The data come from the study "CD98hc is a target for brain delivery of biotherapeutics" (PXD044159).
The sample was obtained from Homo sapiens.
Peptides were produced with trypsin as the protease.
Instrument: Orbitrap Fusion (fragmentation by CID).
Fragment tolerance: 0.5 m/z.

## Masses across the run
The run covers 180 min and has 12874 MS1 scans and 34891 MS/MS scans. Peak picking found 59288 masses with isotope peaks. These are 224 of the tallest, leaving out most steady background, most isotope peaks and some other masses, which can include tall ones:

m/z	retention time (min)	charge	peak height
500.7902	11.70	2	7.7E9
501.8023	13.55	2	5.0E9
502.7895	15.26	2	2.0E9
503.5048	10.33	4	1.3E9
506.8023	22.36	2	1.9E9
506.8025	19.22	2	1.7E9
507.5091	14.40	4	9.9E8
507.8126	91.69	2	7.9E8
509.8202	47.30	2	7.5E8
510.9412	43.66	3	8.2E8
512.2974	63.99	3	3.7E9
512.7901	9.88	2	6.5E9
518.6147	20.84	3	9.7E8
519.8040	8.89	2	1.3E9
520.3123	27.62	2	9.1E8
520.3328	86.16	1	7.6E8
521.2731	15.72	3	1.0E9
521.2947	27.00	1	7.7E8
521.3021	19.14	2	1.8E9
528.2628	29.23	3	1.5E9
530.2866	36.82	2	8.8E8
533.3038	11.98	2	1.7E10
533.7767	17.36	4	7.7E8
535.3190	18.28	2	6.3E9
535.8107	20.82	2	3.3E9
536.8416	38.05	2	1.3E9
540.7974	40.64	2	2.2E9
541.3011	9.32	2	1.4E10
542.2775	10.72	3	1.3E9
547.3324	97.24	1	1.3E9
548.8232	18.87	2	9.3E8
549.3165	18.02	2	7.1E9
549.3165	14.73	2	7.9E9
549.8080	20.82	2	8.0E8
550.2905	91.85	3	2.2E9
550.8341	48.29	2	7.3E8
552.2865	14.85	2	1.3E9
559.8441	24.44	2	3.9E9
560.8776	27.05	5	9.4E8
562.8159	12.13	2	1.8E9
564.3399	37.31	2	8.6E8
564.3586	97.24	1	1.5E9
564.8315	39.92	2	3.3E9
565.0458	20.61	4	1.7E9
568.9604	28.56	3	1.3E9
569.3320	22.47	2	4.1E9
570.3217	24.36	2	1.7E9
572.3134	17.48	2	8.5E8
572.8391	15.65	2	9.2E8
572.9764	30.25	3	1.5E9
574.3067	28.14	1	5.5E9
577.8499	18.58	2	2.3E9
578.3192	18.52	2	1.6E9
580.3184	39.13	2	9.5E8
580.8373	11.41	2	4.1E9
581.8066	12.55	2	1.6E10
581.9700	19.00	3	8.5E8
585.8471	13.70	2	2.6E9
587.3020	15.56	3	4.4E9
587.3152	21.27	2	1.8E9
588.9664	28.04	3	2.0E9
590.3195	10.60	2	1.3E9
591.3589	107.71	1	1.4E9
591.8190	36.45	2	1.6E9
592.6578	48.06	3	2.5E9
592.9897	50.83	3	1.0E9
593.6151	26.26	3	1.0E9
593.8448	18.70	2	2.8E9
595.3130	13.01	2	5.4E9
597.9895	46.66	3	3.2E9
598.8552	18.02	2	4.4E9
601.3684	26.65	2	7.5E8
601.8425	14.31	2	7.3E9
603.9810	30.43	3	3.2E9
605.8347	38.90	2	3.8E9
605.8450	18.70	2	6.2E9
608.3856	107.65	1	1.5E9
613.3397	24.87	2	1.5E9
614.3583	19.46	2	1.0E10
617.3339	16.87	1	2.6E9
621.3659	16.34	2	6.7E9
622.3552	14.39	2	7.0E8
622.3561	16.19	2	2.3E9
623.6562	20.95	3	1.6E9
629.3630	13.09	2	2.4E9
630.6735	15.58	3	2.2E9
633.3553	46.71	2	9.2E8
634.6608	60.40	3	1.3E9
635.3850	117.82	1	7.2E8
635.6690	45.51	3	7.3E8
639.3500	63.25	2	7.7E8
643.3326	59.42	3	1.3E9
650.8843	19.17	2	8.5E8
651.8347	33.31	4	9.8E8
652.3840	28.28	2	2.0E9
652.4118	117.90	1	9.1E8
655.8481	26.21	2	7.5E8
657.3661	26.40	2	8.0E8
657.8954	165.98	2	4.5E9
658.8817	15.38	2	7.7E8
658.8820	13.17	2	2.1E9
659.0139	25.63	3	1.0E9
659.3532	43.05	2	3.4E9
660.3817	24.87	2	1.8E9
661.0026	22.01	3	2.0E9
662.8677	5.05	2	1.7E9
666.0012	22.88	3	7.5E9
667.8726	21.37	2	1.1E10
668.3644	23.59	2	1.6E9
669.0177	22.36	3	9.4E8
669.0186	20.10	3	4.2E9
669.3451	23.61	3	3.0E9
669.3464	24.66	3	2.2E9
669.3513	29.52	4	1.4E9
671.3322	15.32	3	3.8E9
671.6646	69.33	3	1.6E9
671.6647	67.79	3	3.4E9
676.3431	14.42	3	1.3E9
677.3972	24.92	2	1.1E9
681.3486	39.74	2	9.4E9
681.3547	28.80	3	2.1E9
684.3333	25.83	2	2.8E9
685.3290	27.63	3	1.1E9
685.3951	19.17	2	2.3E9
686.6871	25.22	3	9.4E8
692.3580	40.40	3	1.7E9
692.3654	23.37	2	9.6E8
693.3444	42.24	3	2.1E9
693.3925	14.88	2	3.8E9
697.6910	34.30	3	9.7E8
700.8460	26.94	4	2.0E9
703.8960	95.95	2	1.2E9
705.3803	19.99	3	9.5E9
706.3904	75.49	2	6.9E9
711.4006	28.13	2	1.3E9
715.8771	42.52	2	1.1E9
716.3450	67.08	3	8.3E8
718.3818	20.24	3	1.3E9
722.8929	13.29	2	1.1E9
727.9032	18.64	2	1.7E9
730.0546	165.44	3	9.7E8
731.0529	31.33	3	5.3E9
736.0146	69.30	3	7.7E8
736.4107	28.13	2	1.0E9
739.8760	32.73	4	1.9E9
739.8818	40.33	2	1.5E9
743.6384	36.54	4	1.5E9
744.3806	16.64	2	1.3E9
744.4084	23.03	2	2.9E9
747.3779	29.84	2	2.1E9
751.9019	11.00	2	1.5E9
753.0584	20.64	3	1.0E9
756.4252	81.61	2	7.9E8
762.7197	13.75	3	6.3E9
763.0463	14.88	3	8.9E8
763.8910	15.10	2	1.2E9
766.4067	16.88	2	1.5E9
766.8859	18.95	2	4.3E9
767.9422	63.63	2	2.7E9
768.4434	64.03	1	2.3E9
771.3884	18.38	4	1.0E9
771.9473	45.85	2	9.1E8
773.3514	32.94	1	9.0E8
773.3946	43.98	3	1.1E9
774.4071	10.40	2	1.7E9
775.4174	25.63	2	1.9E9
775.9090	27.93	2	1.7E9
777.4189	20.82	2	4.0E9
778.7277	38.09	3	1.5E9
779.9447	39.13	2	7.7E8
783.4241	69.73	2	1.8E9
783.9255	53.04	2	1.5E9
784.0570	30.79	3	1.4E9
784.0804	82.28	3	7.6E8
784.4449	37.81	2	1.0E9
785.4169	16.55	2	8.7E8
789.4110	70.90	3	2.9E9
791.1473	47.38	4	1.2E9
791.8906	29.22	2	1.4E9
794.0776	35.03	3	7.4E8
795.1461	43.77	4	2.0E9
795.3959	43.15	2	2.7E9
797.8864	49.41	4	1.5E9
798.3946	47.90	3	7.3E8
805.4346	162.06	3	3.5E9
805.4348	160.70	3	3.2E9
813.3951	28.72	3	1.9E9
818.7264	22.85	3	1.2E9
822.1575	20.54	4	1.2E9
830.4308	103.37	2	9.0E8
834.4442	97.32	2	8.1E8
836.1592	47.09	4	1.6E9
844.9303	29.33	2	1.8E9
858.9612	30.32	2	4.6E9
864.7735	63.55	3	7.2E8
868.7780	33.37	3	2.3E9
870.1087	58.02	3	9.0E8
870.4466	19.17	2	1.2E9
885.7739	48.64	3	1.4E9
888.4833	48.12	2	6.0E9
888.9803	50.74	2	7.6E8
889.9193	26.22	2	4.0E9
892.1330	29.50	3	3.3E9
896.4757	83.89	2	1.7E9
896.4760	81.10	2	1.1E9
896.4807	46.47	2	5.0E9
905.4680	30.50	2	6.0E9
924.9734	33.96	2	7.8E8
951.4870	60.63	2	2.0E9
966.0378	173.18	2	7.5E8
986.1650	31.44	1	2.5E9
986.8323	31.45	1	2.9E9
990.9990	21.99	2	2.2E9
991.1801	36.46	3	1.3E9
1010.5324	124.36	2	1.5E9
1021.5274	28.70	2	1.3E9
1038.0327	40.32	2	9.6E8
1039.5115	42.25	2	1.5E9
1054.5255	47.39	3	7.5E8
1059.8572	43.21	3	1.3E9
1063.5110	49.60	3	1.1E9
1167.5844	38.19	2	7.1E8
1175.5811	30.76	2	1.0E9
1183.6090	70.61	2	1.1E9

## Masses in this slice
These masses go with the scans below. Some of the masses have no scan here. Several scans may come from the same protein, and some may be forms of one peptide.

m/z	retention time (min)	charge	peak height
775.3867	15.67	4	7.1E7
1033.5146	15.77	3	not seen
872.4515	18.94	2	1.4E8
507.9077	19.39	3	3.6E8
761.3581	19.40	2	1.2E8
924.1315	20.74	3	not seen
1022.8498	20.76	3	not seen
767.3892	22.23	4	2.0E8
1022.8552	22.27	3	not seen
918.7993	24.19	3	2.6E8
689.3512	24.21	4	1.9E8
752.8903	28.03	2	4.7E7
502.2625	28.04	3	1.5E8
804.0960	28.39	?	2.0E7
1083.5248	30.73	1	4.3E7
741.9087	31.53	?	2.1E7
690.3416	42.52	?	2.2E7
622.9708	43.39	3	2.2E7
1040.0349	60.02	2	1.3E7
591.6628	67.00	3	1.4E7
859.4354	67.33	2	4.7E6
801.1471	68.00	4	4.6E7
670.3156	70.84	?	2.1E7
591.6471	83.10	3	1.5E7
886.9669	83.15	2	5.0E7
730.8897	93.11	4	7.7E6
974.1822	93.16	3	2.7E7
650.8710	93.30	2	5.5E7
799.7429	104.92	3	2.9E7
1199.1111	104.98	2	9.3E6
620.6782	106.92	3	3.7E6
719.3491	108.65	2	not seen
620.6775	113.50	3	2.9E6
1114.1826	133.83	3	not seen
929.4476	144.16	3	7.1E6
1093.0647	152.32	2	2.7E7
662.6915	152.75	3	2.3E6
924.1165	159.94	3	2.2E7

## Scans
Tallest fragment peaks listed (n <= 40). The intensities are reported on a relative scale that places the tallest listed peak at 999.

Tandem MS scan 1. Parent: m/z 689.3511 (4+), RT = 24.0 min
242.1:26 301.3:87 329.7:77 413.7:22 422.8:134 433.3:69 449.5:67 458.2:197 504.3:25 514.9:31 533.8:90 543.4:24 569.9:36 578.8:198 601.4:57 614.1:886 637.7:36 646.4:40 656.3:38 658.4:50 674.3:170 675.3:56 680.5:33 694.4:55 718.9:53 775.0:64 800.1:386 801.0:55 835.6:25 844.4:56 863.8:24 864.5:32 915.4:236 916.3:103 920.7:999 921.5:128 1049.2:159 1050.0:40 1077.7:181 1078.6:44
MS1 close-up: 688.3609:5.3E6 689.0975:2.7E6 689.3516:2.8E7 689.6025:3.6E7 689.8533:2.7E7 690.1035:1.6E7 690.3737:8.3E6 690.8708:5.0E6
Putative peptide: [+229.1629]-GENGSP[+15.9949]GAP[+15.9949]GAP[+15.9949]GHP[+15.9949]GPP[+15.9949]GPVGPAGK[+229.1629]
Confidence: 30%
Competing matches: n/a
Ion assignments:
433.3: y2
504.3: y3
601.4: y4
301.3: y4(2+)
658.4: y5
329.7: y5(2+)
800.1: y15(2+)
533.8: y15(3+)
835.6: y16(2+)
920.7: y18(2+)
614.1: y18(3+)
674.3: b5
844.4: b7
422.8: b7(2+)
915.4: b8
458.2: b8(2+)
578.8: b11(2+)
1049.2: b21(2+)
1077.7: b22(2+)
656.3: b5-H2O
675.3: b5 M+1
916.3: b8 M+1

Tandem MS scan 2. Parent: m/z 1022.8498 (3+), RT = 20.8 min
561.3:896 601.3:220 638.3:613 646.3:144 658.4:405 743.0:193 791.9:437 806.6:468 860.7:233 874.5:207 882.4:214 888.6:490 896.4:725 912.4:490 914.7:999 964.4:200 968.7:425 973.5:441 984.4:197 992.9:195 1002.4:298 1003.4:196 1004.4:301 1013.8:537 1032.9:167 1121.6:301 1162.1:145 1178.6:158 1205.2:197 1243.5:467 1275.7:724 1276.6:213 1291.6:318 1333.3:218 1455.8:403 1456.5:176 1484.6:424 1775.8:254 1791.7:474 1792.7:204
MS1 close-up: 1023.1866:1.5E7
Putative peptide: [+229.1629]-GDRGENGSP[+15.9949]GAP[+15.9949]GAP[+15.9949]GHPGPP[+15.9949]GPVGPAGK[+229.1629]
Confidence: 30%
Competing matches: n/a
Ion assignments:
601.3: y4
658.4: y5
1121.6: y10
561.3: y10(2+)
1178.6: y11
1275.7: y12
638.3: y12(2+)
791.9: y15(2+)
912.4: y18(2+)
1032.9: y21(2+)
1162.1: y24(2+)
1333.3: y27(2+)
1002.4: b8
1243.5: b11
1484.6: b14
743.0: b14(2+)
1791.7: b17
896.4: b17(2+)
973.5: b19(2+)
1205.2: b24(2+)
984.4: b8-H2O
964.4: b19-H2O(2+)
1003.4: b8 M+1
1276.6: y12 M+1
1792.7: b17 M+1

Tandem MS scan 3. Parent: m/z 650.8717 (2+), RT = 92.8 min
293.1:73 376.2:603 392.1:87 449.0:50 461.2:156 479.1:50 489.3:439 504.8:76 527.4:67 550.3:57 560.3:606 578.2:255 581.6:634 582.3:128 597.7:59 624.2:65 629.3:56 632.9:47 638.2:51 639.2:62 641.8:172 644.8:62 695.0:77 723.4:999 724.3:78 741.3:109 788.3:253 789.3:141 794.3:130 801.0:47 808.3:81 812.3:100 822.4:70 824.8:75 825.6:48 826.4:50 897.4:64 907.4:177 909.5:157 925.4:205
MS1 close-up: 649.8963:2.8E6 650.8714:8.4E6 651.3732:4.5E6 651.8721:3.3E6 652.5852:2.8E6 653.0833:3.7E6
Putative peptide: YEVSVYALK[+229.1629]
Confidence: 99%
Competing matches: n/a
Ion assignments:
376.2: y1
489.3: y2
560.3: y3
723.4: y4
822.4: y5
909.5: y6
504.8: y7(2+)
293.1: b2
392.1: b3
479.1: b4
578.2: b5
741.3: b6
812.3: b7
925.4: b8
461.2: b4-H2O
794.3: b7-H2O
907.4: b8-H2O
550.3: a5
897.4: a8
641.8: prec-H2O(2+)
724.3: y4 M+1

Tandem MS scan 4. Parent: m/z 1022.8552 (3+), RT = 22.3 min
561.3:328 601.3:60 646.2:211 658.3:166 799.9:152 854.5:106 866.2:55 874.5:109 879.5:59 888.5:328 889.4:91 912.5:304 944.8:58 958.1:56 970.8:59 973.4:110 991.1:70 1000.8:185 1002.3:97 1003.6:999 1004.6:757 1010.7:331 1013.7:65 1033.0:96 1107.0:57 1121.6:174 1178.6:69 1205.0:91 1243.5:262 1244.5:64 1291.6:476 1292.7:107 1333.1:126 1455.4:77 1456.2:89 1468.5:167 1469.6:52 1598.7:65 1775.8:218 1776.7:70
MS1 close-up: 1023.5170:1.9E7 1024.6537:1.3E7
Putative peptide: [+229.1629]-GDRGENGSP[+15.9949]GAPGAP[+15.9949]GHP[+15.9949]GPP[+15.9949]GPVGPAGK[+229.1629]
Confidence: 30%
Competing matches: n/a
Ion assignments:
601.3: y4
658.3: y5
854.5: y7
1121.6: y10
561.3: y10(2+)
1178.6: y11
1291.6: y12
646.2: y12(2+)
1598.7: y15
799.9: y15(2+)
912.5: y18(2+)
1033.0: y21(2+)
1333.1: y27(2+)
1002.3: b8
1243.5: b11
1468.5: b14
1775.8: b17
888.5: b17(2+)
944.8: b18(2+)
973.4: b19(2+)
1107.0: b22(2+)
1205.0: b24(2+)
879.5: b17-H2O(2+)
1244.5: b11 M+1
1292.7: y12 M+1
1469.6: b14 M+1
1776.7: b17 M+1

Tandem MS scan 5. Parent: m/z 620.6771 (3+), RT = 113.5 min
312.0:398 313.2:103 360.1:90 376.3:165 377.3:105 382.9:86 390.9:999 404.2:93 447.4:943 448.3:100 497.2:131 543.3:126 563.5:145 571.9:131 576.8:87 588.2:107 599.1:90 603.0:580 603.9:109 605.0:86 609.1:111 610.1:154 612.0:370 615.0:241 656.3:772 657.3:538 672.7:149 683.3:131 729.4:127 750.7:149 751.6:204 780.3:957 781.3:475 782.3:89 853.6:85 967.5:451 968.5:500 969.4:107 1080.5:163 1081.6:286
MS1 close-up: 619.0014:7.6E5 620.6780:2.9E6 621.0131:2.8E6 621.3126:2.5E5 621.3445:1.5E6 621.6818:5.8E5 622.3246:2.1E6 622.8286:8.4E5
Putative peptide: [+229.1629]-VDVIPVN[+0.9840]LPGEHGQR
Confidence: 95%
Competing matches: n/a
Ion assignments:
360.1: y3
497.2: y4
683.3: y6
780.3: y7
390.9: y7(2+)
447.4: y8(2+)
603.0: y11(2+)
543.3: b3
656.3: b4
967.5: b7
1080.5: b8
615.0: prec-H2O(3+)
781.3: y7 M+1

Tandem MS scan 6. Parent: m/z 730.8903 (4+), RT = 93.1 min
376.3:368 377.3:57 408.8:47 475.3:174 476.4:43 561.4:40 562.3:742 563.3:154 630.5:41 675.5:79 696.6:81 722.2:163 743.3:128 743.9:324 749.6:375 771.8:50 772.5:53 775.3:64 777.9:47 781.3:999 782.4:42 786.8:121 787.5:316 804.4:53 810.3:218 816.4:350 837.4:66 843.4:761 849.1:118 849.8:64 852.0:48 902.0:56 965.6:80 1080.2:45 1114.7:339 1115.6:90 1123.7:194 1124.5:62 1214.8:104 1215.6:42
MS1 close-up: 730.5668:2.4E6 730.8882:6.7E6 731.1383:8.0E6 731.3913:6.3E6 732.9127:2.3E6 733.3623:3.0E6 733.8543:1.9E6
Putative peptide: TEIDK[+229.1629]PSQMQVTDVQDNSISVK[+229.1629]
Confidence: 90%
Competing matches: n/a
Ion assignments:
376.3: y1
475.3: y2
562.3: y3
675.5: y4
816.4: b5
408.8: b5(2+)
630.5: b9(2+)
743.9: b11(2+)
852.0: b13(2+)
965.6: b15(2+)
1080.2: b17(2+)
1123.7: b18(2+)
1114.7: b18-H2O(2+)
1214.8: b20-H2O(2+)
377.3: y1 M+1
476.4: y2 M+1
563.3: y3 M+1

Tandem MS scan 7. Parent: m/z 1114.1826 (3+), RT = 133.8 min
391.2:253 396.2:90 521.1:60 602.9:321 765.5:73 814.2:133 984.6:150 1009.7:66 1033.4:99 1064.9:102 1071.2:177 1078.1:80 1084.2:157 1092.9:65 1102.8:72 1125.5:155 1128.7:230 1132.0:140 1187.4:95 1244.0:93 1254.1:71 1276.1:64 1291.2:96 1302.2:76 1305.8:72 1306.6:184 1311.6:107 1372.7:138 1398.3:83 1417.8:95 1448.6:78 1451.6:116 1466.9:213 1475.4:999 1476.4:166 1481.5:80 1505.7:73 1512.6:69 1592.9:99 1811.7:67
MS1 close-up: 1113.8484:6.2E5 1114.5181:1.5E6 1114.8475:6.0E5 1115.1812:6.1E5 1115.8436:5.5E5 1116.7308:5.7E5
Putative peptide: [+229.1629]-TNTNVNC[+57.0215]PIEC[+57.0215]FMPLDVQADREDSRE at M+1
Confidence: 90%
Competing matches: n/a
Ion assignments:
391.2: y3
396.2: y6(2+)
602.9: y10(2+)
765.5: y13(2+)
984.6: y16(2+)
1291.2: y21(2+)
1448.6: y24(2+)
1033.4: b7
1372.7: b10
1417.8: b22(2+)
1475.4: b23(2+)
1064.9: b25(3+)
1187.4: y10-NH3
1512.6: y13-NH3

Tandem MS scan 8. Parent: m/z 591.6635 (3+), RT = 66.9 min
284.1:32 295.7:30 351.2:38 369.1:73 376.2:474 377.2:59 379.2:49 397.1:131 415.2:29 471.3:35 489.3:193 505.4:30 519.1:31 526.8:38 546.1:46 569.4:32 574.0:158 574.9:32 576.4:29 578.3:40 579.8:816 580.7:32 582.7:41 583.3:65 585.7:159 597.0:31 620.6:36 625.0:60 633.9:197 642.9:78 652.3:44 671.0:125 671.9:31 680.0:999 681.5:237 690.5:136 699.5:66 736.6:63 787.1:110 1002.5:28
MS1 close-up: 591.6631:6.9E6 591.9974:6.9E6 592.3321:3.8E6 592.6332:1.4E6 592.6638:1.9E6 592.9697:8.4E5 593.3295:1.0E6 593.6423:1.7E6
Putative peptide: EATIPGHLNSYTIK[+229.1629]
Confidence: 99%
Competing matches: n/a
Ion assignments:
376.2: y1
489.3: y2
295.7: y3(2+)
680.0: y10(2+)
787.1: y12(2+)
415.2: b4
569.4: b6
642.9: b12(2+)
699.5: b13(2+)
471.3: y2-H2O
671.0: y10-H2O(2+)
284.1: b3-H2O
397.1: b4-H2O
1002.5: b10-H2O
633.9: b12-H2O(2+)
690.5: b13-H2O(2+)
585.7: prec-H2O(3+)
377.2: y1 M+1

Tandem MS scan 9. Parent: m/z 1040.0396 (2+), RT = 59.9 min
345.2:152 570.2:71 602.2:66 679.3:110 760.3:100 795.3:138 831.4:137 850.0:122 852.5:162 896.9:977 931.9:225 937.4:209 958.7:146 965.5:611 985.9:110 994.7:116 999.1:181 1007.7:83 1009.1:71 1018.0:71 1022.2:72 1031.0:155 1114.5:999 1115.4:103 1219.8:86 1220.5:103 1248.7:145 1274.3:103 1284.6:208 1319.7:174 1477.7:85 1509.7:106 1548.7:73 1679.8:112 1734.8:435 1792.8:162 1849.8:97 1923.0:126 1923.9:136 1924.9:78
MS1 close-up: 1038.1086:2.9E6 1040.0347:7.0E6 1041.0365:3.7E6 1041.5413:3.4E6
Putative peptide: [+229.1629]-GP[+15.9949]P[+15.9949]GPQGLP[+15.9949]GLAGTAGEP[+15.9949]GR
Confidence: 75%
Competing matches: n/a
Ion assignments:
345.2: y3
602.2: y6
760.3: y8
831.4: y9
1114.5: y12
1284.6: y14
1509.7: y16
1679.8: y18
1792.8: y19
896.9: y19(2+)
570.2: b4
795.3: b6
852.5: b7
965.5: b8
1248.7: b11
1319.7: b12
1477.7: b14
1734.8: b17
937.4: a8
1031.0: prec-H2O(2+)
1115.4: y12 M+1

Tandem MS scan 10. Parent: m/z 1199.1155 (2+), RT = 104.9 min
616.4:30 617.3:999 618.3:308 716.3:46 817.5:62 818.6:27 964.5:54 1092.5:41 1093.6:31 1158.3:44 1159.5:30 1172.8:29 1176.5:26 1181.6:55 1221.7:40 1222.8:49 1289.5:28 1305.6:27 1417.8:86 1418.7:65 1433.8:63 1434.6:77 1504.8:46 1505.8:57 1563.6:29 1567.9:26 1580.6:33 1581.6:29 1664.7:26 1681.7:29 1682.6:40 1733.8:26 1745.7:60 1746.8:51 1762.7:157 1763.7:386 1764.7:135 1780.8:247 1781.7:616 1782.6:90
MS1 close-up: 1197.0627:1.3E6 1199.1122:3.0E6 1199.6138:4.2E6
Putative peptide: ITYGETGGNSPVQEFTVPGSK[+229.1629]
Confidence: 90%
Competing matches: n/a
Ion assignments:
617.3: y4
716.3: y5
817.5: y6
964.5: y7
1093.6: y8
1221.7: y9
1417.8: y11
1504.8: y12
1176.5: b12
1433.8: b14
1580.6: b15
1681.7: b16
1780.8: b17
1563.6: b15-NH3
1664.7: b16-NH3
1762.7: b17-H2O
1763.7: b17-NH3
618.3: y4 M+1
818.6: y6 M+1
1418.7: y11 M+1
1581.6: b15 M+1
1764.7: b17-NH3 M+1

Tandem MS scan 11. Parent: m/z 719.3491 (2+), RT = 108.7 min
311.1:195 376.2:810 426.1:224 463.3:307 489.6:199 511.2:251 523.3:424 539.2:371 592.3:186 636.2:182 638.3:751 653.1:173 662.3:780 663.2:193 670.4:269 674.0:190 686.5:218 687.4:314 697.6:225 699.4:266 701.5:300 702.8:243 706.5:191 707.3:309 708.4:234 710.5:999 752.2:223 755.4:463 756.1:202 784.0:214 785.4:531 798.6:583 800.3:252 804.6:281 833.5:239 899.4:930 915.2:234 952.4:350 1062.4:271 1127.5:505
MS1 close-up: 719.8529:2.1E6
Putative peptide: YM[+15.9949]DINFDFK[+229.1629]
Confidence: 99%
Competing matches: n/a
Ion assignments:
376.2: y1
523.3: y2
638.3: y3
785.4: y4
899.4: y5
1127.5: y7
311.1: b2
426.1: b3
539.2: b4
653.1: b5
800.3: b6
915.2: b7
1062.4: b8
636.2: b5-NH3
511.2: a4
710.5: prec-H2O(2+)

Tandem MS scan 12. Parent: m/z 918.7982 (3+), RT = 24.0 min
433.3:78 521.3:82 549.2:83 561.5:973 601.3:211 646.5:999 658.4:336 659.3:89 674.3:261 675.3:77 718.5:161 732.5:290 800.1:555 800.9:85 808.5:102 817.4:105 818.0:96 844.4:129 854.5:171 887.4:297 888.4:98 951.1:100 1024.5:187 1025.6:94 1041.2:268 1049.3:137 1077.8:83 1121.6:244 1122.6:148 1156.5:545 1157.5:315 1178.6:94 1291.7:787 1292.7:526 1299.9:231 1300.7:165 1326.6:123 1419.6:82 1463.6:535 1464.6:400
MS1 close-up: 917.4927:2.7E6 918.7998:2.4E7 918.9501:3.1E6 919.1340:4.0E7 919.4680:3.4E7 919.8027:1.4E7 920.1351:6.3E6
Putative peptide: [+229.1629]-GENGSP[+15.9949]GAP[+15.9949]GAP[+15.9949]GHP[+15.9949]GPP[+15.9949]GPVGPAGK[+229.1629]
Confidence: 40%
Competing matches: n/a
Ion assignments:
433.3: y2
601.3: y4
658.4: y5
854.5: y7
1024.5: y9
1121.6: y10
561.5: y10(2+)
1178.6: y11
1291.7: y12
646.5: y12(2+)
800.1: y15(2+)
1041.2: y21(2+)
674.3: b5
844.4: b7
1156.5: b11
1326.6: b13
1463.6: b14
732.5: b14(2+)
817.4: b16(2+)
951.1: b19(2+)
1049.3: b21(2+)
1077.8: b22(2+)
808.5: b16-H2O(2+)
887.4: a8
659.3: y5 M+1
675.3: b5 M+1
1025.6: y9 M+1
1122.6: y10 M+1
1157.5: b11 M+1
1292.7: y12 M+1
1464.6: b14 M+1

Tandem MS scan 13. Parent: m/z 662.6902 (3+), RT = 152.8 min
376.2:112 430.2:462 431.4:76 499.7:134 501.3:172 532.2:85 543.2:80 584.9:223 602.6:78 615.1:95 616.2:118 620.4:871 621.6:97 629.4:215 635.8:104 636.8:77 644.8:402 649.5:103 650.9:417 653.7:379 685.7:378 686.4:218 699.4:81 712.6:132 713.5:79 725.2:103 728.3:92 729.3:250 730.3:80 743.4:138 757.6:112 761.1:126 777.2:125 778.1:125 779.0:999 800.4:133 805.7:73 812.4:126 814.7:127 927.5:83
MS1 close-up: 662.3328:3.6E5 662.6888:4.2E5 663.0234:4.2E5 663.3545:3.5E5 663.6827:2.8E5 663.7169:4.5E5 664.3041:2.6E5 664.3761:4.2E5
Putative peptide: [+229.1629]-SSPVVIDASTAIDAPSNL
Confidence: 90%
Competing matches: n/a
Ion assignments:
430.2: y4
616.2: y6
729.3: y7
800.4: y8
699.4: b5
812.4: b6
927.5: b7
543.2: b9(2+)
629.4: b11(2+)
685.7: b12(2+)
743.4: b13(2+)
779.0: b14(2+)
584.9: b10-H2O(2+)
620.4: b11-H2O(2+)
376.2: a2
501.3: y5 or b3
431.4: y4 M+1
730.3: y7 M+1

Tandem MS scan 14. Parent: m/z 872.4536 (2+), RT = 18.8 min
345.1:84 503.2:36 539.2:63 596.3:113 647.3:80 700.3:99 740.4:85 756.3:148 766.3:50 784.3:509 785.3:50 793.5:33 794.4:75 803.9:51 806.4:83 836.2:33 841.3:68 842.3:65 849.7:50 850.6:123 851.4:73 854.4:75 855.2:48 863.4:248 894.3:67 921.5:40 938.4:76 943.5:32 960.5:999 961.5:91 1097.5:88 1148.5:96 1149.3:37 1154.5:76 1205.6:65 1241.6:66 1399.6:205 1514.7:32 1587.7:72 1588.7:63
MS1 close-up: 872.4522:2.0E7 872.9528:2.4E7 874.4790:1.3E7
Putative peptide: [+229.1629]-DGTSGHPGPIGPP[+15.9949]GPR
Confidence: 70%
Competing matches: n/a
Ion assignments:
539.2: y5
596.3: y6
806.4: y8
960.5: y10
1097.5: y11
1154.5: y12
1241.6: y13
1399.6: y15
700.3: y15(2+)
345.1: b1
503.2: b3
647.3: b5
784.3: b6
938.4: b8
1148.5: b10
1205.6: b11
943.5: y10-NH3
766.3: b6-H2O
756.3: a6
785.3: b6 M+1
961.5: y10 M+1
1149.3: b10 M+1

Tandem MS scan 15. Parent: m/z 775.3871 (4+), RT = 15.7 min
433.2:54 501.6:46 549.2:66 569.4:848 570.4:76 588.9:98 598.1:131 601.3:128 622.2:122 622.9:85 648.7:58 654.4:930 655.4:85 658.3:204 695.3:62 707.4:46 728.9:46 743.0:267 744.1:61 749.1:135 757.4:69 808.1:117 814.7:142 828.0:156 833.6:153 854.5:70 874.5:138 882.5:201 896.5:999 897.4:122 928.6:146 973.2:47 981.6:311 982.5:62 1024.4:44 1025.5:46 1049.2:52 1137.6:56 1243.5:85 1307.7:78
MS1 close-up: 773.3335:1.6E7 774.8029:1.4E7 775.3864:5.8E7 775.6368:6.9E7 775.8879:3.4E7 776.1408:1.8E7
Putative peptide: [+229.1629]-GDRGENGSP[+15.9949]GAP[+15.9949]GAP[+15.9949]GHP[+15.9949]GP[+15.9949]P[+15.9949]GPVGPAGK[+229.1629]
Confidence: 65%
Competing matches: n/a
Ion assignments:
433.2: y2
601.3: y4
658.3: y5
757.4: y6
854.5: y7
1024.4: y9
1137.6: y10
569.4: y10(2+)
1307.7: y12
654.4: y12(2+)
808.1: y15(2+)
928.6: y18(2+)
1049.2: y21(2+)
728.9: y22(3+)
1243.5: b11
622.2: b11(2+)
707.4: b13(2+)
743.0: b14(2+)
828.0: b16(2+)
896.5: b17(2+)
981.6: b19(2+)
749.1: b22(3+)
814.7: b24(3+)
833.6: b25(3+)
598.1: y11(2+) or b17(3+)

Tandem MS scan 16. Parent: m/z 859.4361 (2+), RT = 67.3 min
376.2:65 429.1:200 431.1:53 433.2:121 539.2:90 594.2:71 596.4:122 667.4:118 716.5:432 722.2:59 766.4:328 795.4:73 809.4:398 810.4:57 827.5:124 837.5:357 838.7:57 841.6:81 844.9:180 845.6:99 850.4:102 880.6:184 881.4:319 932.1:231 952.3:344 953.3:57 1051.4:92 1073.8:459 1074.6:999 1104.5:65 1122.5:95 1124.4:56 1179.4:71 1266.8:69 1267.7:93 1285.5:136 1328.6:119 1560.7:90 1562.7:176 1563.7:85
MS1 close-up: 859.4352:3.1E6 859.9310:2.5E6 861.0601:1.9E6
Putative peptide: [+229.1629]-C[+57.0215]GFQDDVAYGK[+229.1629]
Confidence: 99%
Competing matches: n/a
Ion assignments:
376.2: y1
433.2: y2
596.4: y3
667.4: y4
766.4: y5
881.4: y6
1124.4: y8
1328.6: y10
594.2: b3
722.2: b4
837.5: b5
952.3: b6
1051.4: b7
1122.5: b8
1285.5: b9
429.1: b2-H2O
1104.5: b8-H2O
809.4: a5
850.4: prec-H2O(2+)
953.3: b6 M+1

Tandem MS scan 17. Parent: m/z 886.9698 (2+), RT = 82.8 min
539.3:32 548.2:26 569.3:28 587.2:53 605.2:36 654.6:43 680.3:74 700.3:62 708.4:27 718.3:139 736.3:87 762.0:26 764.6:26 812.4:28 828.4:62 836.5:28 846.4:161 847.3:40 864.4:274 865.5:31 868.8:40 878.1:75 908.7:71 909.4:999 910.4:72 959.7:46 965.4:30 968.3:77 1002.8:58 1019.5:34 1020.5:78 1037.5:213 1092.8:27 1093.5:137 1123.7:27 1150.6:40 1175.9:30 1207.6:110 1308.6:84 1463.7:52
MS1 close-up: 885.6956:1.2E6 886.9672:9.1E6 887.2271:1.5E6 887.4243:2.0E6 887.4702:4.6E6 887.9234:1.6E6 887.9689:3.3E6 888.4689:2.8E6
Putative peptide: SYTITGLQPGTDYK[+229.1629]
Confidence: 99%
Competing matches: n/a
Ion assignments:
539.3: y2
812.4: y5
909.4: y6
1037.5: y7
1150.6: y8
1207.6: y9
1308.6: y10
762.0: y12(2+)
736.3: b7
864.4: b8
1019.5: y7-H2O
1020.5: y7-NH3
548.2: b5-H2O
605.2: b6-H2O
718.3: b7-H2O
846.4: b8-H2O
708.4: a7
878.1: prec-H2O(2+)
865.5: b8 M+1
910.4: y6 M+1

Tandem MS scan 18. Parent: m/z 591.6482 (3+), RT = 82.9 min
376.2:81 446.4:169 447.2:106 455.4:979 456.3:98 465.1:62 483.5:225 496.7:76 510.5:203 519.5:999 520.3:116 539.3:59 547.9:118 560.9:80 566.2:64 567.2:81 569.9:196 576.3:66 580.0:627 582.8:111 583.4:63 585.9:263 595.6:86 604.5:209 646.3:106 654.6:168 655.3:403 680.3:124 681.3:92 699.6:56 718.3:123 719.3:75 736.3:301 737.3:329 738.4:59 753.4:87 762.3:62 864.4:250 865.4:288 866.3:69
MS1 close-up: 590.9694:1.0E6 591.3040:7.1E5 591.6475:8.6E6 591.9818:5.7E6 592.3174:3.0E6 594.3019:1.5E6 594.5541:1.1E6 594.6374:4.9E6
The same neutral mass as scan 17, at another charge and at about the same time. Recurring here: scan 17's b7, b8 and y2.
Putative peptide: SYTITGLQPGTDYK[+229.1629]
Confidence: 99%
Competing matches: n/a
Ion assignments:
376.2: y1
539.3: y2
455.4: y6(2+)
519.5: y7(2+)
604.5: y9(2+)
655.3: y10(2+)
465.1: b4
566.2: b5
736.3: b7
864.4: b8
699.6: b13(2+)
447.2: b4-H2O
718.3: b7-H2O
585.9: prec-H2O(3+)
719.3: b7-H2O M+1

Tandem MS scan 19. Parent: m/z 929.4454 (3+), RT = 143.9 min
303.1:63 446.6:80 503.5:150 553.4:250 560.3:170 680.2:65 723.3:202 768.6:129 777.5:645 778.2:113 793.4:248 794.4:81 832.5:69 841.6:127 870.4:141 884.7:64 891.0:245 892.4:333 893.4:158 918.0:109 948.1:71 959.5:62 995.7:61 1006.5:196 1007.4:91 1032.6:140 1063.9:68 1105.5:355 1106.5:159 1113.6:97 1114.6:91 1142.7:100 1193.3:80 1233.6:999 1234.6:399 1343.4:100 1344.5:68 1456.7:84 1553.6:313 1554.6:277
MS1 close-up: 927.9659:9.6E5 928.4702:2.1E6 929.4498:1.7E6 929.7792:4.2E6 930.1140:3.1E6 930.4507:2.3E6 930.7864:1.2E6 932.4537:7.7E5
Putative peptide: [+229.1629]-DGDYIVNVQPIDDGWM[+15.9949]YGTVQR
Confidence: 99%
Competing matches: n/a
Ion assignments:
303.1: y2
560.3: y5
723.3: y6
870.4: y7
1343.4: y11
1456.7: y12
1553.6: y13
777.5: y13(2+)
841.6: y14(2+)
891.0: y15(2+)
948.1: y16(2+)
680.2: b4
793.4: b5
892.4: b6
1006.5: b7
1105.5: b8
553.4: b8(2+)
1233.6: b9
959.5: b15(2+)
1032.6: b16(2+)
1142.7: b18(2+)
832.5: y14-H2O(2+)
1113.6: y9 or b17(2+)
794.4: b5 M+1
893.4: b6 M+1
1007.4: b7 M+1
1106.5: b8 M+1
1234.6: b9 M+1
1344.5: y11 M+1
1554.6: y13 M+1

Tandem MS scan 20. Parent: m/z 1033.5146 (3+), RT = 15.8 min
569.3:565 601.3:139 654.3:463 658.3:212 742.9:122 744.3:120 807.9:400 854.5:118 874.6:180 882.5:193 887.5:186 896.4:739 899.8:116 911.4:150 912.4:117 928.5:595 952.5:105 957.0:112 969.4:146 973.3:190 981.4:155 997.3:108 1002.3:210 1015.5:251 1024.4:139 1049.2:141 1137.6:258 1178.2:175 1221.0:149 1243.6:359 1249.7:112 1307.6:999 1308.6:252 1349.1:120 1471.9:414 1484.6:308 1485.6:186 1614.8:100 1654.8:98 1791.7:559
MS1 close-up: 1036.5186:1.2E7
Putative peptide: [+229.1629]-GDRGENGSP[+15.9949]GAP[+15.9949]GAP[+15.9949]GHP[+15.9949]GP[+15.9949]P[+15.9949]GPVGPAGK[+229.1629]
Confidence: 70%
Competing matches: n/a
Ion assignments:
601.3: y4
658.3: y5
854.5: y7
911.4: y8
1024.4: y9
1137.6: y10
569.3: y10(2+)
1307.6: y12
654.3: y12(2+)
1614.8: y15
807.9: y15(2+)
928.5: y18(2+)
1049.2: y21(2+)
1178.2: y24(2+)
1349.1: y27(2+)
899.8: y27(3+)
744.3: b5
1002.3: b8
1243.6: b11
1484.6: b14
742.9: b14(2+)
1654.8: b16
1791.7: b17
896.4: b17(2+)
981.4: b19(2+)
1221.0: b24(2+)
1249.7: b25(2+)
887.5: b17-H2O(2+) or a7
1308.6: y12 M+1
1485.6: b14 M+1

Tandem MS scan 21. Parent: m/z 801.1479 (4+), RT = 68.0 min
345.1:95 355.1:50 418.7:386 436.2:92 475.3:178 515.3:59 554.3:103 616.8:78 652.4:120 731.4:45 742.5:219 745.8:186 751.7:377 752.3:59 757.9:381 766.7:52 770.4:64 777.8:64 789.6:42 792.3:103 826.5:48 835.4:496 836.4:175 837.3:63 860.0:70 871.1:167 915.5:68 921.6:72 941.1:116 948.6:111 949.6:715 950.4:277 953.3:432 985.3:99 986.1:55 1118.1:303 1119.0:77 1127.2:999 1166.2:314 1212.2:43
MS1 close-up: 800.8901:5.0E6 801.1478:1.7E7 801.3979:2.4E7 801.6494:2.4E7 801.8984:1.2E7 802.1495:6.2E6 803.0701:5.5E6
Putative peptide: [+229.1629]-GPP[+15.9949]GPQGLP[+15.9949]GLAGTAGEP[+15.9949]GRDGNPGSDGLP[+15.9949]GR
Confidence: 30%
Competing matches: n/a
Ion assignments:
345.1: y3
515.3: y5
436.2: y9(2+)
985.3: y10
742.5: y15(2+)
835.4: y17(2+)
871.1: y18(2+)
1127.2: y24(2+)
751.7: y24(3+)
789.6: y25(3+)
1212.2: y26(2+)
554.3: b4
418.7: b7(2+)
949.6: b8
475.3: b8(2+)
652.4: b12(2+)
860.0: b17(2+)
1166.2: b23(2+)
826.5: y17-H2O(2+)
941.1: y20-H2O(2+)
1118.1: y24-H2O(2+)
745.8: y24-H2O(3+)
950.4: b8 M+1

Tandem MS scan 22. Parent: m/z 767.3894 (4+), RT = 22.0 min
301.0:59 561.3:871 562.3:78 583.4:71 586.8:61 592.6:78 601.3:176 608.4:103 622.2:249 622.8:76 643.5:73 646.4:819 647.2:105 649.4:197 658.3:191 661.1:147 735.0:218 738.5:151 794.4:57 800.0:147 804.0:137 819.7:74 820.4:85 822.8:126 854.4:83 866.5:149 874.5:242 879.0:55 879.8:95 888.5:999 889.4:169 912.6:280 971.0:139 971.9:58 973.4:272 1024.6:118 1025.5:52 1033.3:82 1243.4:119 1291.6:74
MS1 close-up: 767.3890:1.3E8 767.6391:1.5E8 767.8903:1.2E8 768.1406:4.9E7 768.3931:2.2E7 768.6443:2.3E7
Putative peptide: [+229.1629]-GDRGENGSP[+15.9949]GAPGAP[+15.9949]GHP[+15.9949]GPP[+15.9949]GPVGPAGK[+229.1629]
Confidence: 30%
Competing matches: n/a
Ion assignments:
601.3: y4
301.0: y4(2+)
658.3: y5
854.4: y7
1024.6: y9
561.3: y10(2+)
1291.6: y12
646.4: y12(2+)
800.0: y15(2+)
912.6: y18(2+)
1033.3: y21(2+)
1243.4: b11
622.2: b11(2+)
735.0: b14(2+)
820.4: b16(2+)
888.5: b17(2+)
592.6: b17(3+)
973.4: b19(2+)
649.4: b19(3+)
738.5: b22(3+)
804.0: b24(3+)
822.8: b25(3+)
879.0: b27(3+)
583.4: y4-H2O
879.8: b17-NH3(2+) or b17-H2O(2+)
1025.5: y9 M+1

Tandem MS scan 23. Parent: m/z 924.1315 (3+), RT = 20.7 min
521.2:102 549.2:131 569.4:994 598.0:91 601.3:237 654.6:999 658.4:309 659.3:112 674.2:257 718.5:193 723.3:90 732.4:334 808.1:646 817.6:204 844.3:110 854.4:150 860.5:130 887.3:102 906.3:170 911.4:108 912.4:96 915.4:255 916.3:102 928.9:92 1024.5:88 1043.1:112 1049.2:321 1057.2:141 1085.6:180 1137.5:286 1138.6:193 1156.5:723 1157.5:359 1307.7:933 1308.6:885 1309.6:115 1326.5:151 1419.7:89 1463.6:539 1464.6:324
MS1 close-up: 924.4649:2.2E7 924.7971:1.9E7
Putative peptide: [+229.1629]-GENGSP[+15.9949]GAP[+15.9949]GAP[+15.9949]GHP[+15.9949]GP[+15.9949]P[+15.9949]GPVGPAGK[+229.1629]
Confidence: 70%
Competing matches: n/a
Ion assignments:
601.3: y4
658.4: y5
854.4: y7
911.4: y8
1024.5: y9
1137.5: y10
569.4: y10(2+)
598.0: y11(2+)
1307.7: y12
808.1: y15(2+)
928.9: y18(2+)
1049.2: y21(2+)
674.2: b5
844.3: b7
915.4: b8
1156.5: b11
1326.5: b13
1463.6: b14
732.4: b14(2+)
817.6: b16(2+)
1057.2: b21(2+)
887.3: a8
654.6: y12(2+) or b13-H2O(2+)
723.3: y13(2+) or b14-H2O(2+)
1085.6: b22(2+) or b10
659.3: y5 M+1
916.3: b8 M+1
1138.6: y10 M+1
1157.5: b11 M+1
1308.6: y12 M+1
1464.6: b14 M+1

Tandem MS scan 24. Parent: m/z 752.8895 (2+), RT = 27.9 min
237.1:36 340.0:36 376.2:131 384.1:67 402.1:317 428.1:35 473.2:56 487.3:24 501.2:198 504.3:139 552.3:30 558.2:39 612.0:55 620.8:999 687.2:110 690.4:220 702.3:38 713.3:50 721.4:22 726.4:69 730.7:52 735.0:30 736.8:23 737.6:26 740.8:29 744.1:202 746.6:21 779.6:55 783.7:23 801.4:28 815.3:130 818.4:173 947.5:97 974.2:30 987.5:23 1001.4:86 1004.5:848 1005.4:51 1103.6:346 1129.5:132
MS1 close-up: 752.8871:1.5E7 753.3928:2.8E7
Putative peptide: TYHVGEQWQK[+229.1629]
Confidence: 99%
Competing matches: n/a
Ion assignments:
376.2: y1
504.3: y2
690.4: y3
818.4: y4
947.5: y5
1004.5: y6
1103.6: y7
552.3: y7(2+)
620.8: y8(2+)
702.3: y9(2+)
402.1: b3
501.2: b4
558.2: b5
687.2: b6
815.3: b7
1001.4: b8
1129.5: b9
487.3: y2-NH3
801.4: y4-NH3
987.5: y6-NH3
384.1: b3-H2O
237.1: a2
473.2: a4
744.1: prec-H2O(2+)
1005.4: y6 M+1

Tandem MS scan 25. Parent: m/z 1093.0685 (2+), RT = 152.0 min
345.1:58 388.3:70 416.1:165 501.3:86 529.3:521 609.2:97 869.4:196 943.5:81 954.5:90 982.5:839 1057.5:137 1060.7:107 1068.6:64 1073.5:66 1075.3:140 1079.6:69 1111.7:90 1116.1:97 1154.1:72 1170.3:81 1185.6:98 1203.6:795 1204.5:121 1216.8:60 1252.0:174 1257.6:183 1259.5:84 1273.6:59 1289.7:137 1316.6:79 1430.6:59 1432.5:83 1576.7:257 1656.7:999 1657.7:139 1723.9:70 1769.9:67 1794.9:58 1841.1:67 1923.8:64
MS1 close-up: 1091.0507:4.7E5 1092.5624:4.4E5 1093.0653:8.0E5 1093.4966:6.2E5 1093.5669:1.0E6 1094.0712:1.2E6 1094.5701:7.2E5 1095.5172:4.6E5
Putative peptide: no peptide assigned

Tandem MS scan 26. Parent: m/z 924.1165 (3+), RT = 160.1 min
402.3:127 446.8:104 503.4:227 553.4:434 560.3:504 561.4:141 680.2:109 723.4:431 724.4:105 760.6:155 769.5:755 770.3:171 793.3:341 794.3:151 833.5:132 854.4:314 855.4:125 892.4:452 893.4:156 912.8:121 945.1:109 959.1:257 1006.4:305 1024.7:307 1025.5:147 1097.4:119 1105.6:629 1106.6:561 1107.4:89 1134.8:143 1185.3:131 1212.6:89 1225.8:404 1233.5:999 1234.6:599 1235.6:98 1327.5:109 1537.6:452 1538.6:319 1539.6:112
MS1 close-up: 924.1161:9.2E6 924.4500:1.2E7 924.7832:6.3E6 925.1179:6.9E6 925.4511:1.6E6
Against scan 19, the neutral mass is about 15.99 Da lighter. Shared peaks include that scan's b5, b6, b7, b8(2+), b9, b15(2+), y5 and y6. Moved by the same mass, divided by the ion's charge: scan 19's b16(2+) to 1024.7, b18(2+) to 1134.8, y7 to 854.4, y11 to 1327.5, y13 to 1537.6.
Putative peptide: [+229.1629]-DGDYIVNVQPIDDGWMYGTVQR
Confidence: 99%
Competing matches: n/a
Ion assignments:
402.3: y3
560.3: y5
723.4: y6
854.4: y7
1212.6: y10
1327.5: y11
1537.6: y13
769.5: y13(2+)
833.5: y14(2+)
680.2: b4
793.3: b5
892.4: b6
446.8: b6(2+)
1006.4: b7
553.4: b8(2+)
1233.5: b9
959.1: b15(2+)
1024.7: b16(2+)
1134.8: b18(2+)
1105.6: b8 or b17(2+)
1185.3: y20(2+) or b19(2+)
561.4: y5 M+1
724.4: y6 M+1
794.3: b5 M+1
855.4: y7 M+1
893.4: b6 M+1
1538.6: y13 M+1

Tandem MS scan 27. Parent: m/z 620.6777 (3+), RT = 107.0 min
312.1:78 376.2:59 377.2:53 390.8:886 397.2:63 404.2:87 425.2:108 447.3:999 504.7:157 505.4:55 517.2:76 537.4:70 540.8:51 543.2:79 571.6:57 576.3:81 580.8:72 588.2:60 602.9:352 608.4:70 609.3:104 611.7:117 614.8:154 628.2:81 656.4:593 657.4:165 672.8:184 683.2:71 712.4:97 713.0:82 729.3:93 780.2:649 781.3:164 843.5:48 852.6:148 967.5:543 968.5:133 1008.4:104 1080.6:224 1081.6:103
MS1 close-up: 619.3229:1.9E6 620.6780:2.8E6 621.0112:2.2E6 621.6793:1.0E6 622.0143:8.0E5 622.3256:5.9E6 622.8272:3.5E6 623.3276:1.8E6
Same precursor as scan 5, but 6 min earlier. Recurring here: scan 5's b4, b7, b8, y6, y7, y7(2+), y8(2+) and y11(2+).
Putative peptide: [+229.1629]-VDVIPVN[+0.9840]LPGEHGQR
Confidence: 99%
Competing matches: n/a
Ion assignments:
683.2: y6
780.2: y7
390.8: y7(2+)
447.3: y8(2+)
1008.4: y9
504.7: y9(2+)
602.9: y11(2+)
543.2: b3
656.4: b4
852.6: b6
967.5: b7
1080.6: b8
540.8: b8(2+)
843.5: b14(2+)
614.8: prec-H2O(3+)
657.4: b4 M+1
781.3: y7 M+1
968.5: b7 M+1
1081.6: b8 M+1

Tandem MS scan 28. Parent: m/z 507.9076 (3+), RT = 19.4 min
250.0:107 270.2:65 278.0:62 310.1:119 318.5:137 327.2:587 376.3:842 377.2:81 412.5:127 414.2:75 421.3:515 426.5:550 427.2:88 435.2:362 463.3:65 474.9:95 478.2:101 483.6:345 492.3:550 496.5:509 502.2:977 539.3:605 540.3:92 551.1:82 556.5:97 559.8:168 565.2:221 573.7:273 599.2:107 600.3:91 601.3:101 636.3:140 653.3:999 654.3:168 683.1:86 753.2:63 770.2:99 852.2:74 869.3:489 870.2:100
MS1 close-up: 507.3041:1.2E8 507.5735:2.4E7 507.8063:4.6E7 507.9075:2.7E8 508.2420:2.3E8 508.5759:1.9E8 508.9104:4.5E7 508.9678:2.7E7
Putative peptide: WC[+57.0215]HDNGVNYK[+229.1629]
Confidence: 99%
Competing matches: n/a
Ion assignments:
376.3: y1
539.3: y2
270.2: y2(2+)
653.3: y3
327.2: y3(2+)
599.2: b4
770.2: b6
869.3: b7
435.2: b7(2+)
492.3: b8(2+)
573.7: b9(2+)
636.3: y3-NH3
753.2: b6-NH3
852.2: b7-NH3
502.2: prec-H2O(3+)
377.2: y1 M+1
540.3: y2 M+1
654.3: y3 M+1
870.2: b7 M+1

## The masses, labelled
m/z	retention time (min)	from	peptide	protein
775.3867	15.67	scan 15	[+229.1629]-GDRGENGSP[+15.9949]GAP[+15.9949]GAP[+15.9949]GHP[+15.9949]GP[+15.9949]P[+15.9949]GPVGPAGK[+229.1629] (uncertain)	COL3A1, if the peptide is right
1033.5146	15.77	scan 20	[+229.1629]-GDRGENGSP[+15.9949]GAP[+15.9949]GAP[+15.9949]GHP[+15.9949]GP[+15.9949]P[+15.9949]GPVGPAGK[+229.1629] (uncertain)	COL3A1, if the peptide is right
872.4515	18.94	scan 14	[+229.1629]-DGTSGHPGPIGPP[+15.9949]GPR (uncertain)	COL3A1, if the peptide is right
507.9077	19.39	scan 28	WC[+57.0215]HDNGVNYK[+229.1629]	FN1
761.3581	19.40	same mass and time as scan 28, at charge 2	WC[+57.0215]HDNGVNYK[+229.1629]	FN1
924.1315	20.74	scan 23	[+229.1629]-GENGSP[+15.9949]GAP[+15.9949]GAP[+15.9949]GHP[+15.9949]GP[+15.9949]P[+15.9949]GPVGPAGK[+229.1629] (uncertain)	COL3A1, if the peptide is right
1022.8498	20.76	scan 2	[+229.1629]-GDRGENGSP[+15.9949]GAP[+15.9949]GAP[+15.9949]GHPGPP[+15.9949]GPVGPAGK[+229.1629] (only a guess)	COL3A1, if the peptide is right
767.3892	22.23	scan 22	[+229.1629]-GDRGENGSP[+15.9949]GAPGAP[+15.9949]GHP[+15.9949]GPP[+15.9949]GPVGPAGK[+229.1629] (only a guess)	COL3A1, if the peptide is right
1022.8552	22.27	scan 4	[+229.1629]-GDRGENGSP[+15.9949]GAPGAP[+15.9949]GHP[+15.9949]GPP[+15.9949]GPVGPAGK[+229.1629] (only a guess)	COL3A1, if the peptide is right
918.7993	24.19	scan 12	[+229.1629]-GENGSP[+15.9949]GAP[+15.9949]GAP[+15.9949]GHP[+15.9949]GPP[+15.9949]GPVGPAGK[+229.1629] (only a guess)	COL3A1, if the peptide is right
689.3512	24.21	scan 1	[+229.1629]-GENGSP[+15.9949]GAP[+15.9949]GAP[+15.9949]GHP[+15.9949]GPP[+15.9949]GPVGPAGK[+229.1629] (only a guess)	COL3A1, if the peptide is right
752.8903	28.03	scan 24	TYHVGEQWQK[+229.1629]	FN1
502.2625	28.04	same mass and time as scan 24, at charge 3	TYHVGEQWQK[+229.1629]	FN1
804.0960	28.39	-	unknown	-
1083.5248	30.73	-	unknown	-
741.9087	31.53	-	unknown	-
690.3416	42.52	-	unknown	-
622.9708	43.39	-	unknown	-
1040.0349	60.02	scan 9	[+229.1629]-GP[+15.9949]P[+15.9949]GPQGLP[+15.9949]GLAGTAGEP[+15.9949]GR (uncertain)	COL3A1, if the peptide is right
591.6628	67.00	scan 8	EATIPGHLNSYTIK[+229.1629]	FN1
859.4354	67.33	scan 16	[+229.1629]-C[+57.0215]GFQDDVAYGK[+229.1629]	MYO1D
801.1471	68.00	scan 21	[+229.1629]-GPP[+15.9949]GPQGLP[+15.9949]GLAGTAGEP[+15.9949]GRDGNPGSDGLP[+15.9949]GR (only a guess)	COL3A1, if the peptide is right
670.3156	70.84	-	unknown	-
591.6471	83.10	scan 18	SYTITGLQPGTDYK[+229.1629]	FN1
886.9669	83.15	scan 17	SYTITGLQPGTDYK[+229.1629]	FN1
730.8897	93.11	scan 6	TEIDK[+229.1629]PSQMQVTDVQDNSISVK[+229.1629]	FN1
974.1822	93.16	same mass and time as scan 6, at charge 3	TEIDK[+229.1629]PSQMQVTDVQDNSISVK[+229.1629]	FN1
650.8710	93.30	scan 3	YEVSVYALK[+229.1629]	FN1
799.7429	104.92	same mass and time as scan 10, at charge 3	ITYGETGGNSPVQEFTVPGSK[+229.1629]	FN1
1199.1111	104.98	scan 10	ITYGETGGNSPVQEFTVPGSK[+229.1629]	FN1
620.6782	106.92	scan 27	[+229.1629]-VDVIPVN[+0.9840]LPGEHGQR	FN1
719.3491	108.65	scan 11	YM[+15.9949]DINFDFK[+229.1629]	MYO1D (or a close relative)
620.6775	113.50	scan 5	[+229.1629]-VDVIPVN[+0.9840]LPGEHGQR	FN1
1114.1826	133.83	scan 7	[+229.1629]-TNTNVNC[+57.0215]PIEC[+57.0215]FMPLDVQADREDSRE at M+1	FN1
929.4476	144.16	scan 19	[+229.1629]-DGDYIVNVQPIDDGWM[+15.9949]YGTVQR	NEBL
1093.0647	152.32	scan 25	unknown	-
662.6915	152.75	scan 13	[+229.1629]-SSPVVIDASTAIDAPSNL	FN1
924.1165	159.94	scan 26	[+229.1629]-DGDYIVNVQPIDDGWMYGTVQR	NEBL

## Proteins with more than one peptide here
- Scans 3, 5, 6, 7, 8, 10, 13, 17, 18, 24, 27 and 28: 10 peptides of Fibronectin (FN1, P02751). These scans cover residues 656-669, 939-953, 1571-1591, 1631-1652, 1879-1887, 1958-1971, 1983-2000, 2341-2350, 2392-2401 and 2452-2477 of its 2477 residues.
- Scans 11 and 16: 2 peptides of Unconventional myosin-Id (MYO1D, O94832). These scans cover residues 165-173 and 666-676 of its 1006 residues. 1 of the peptides could also come from a close relative.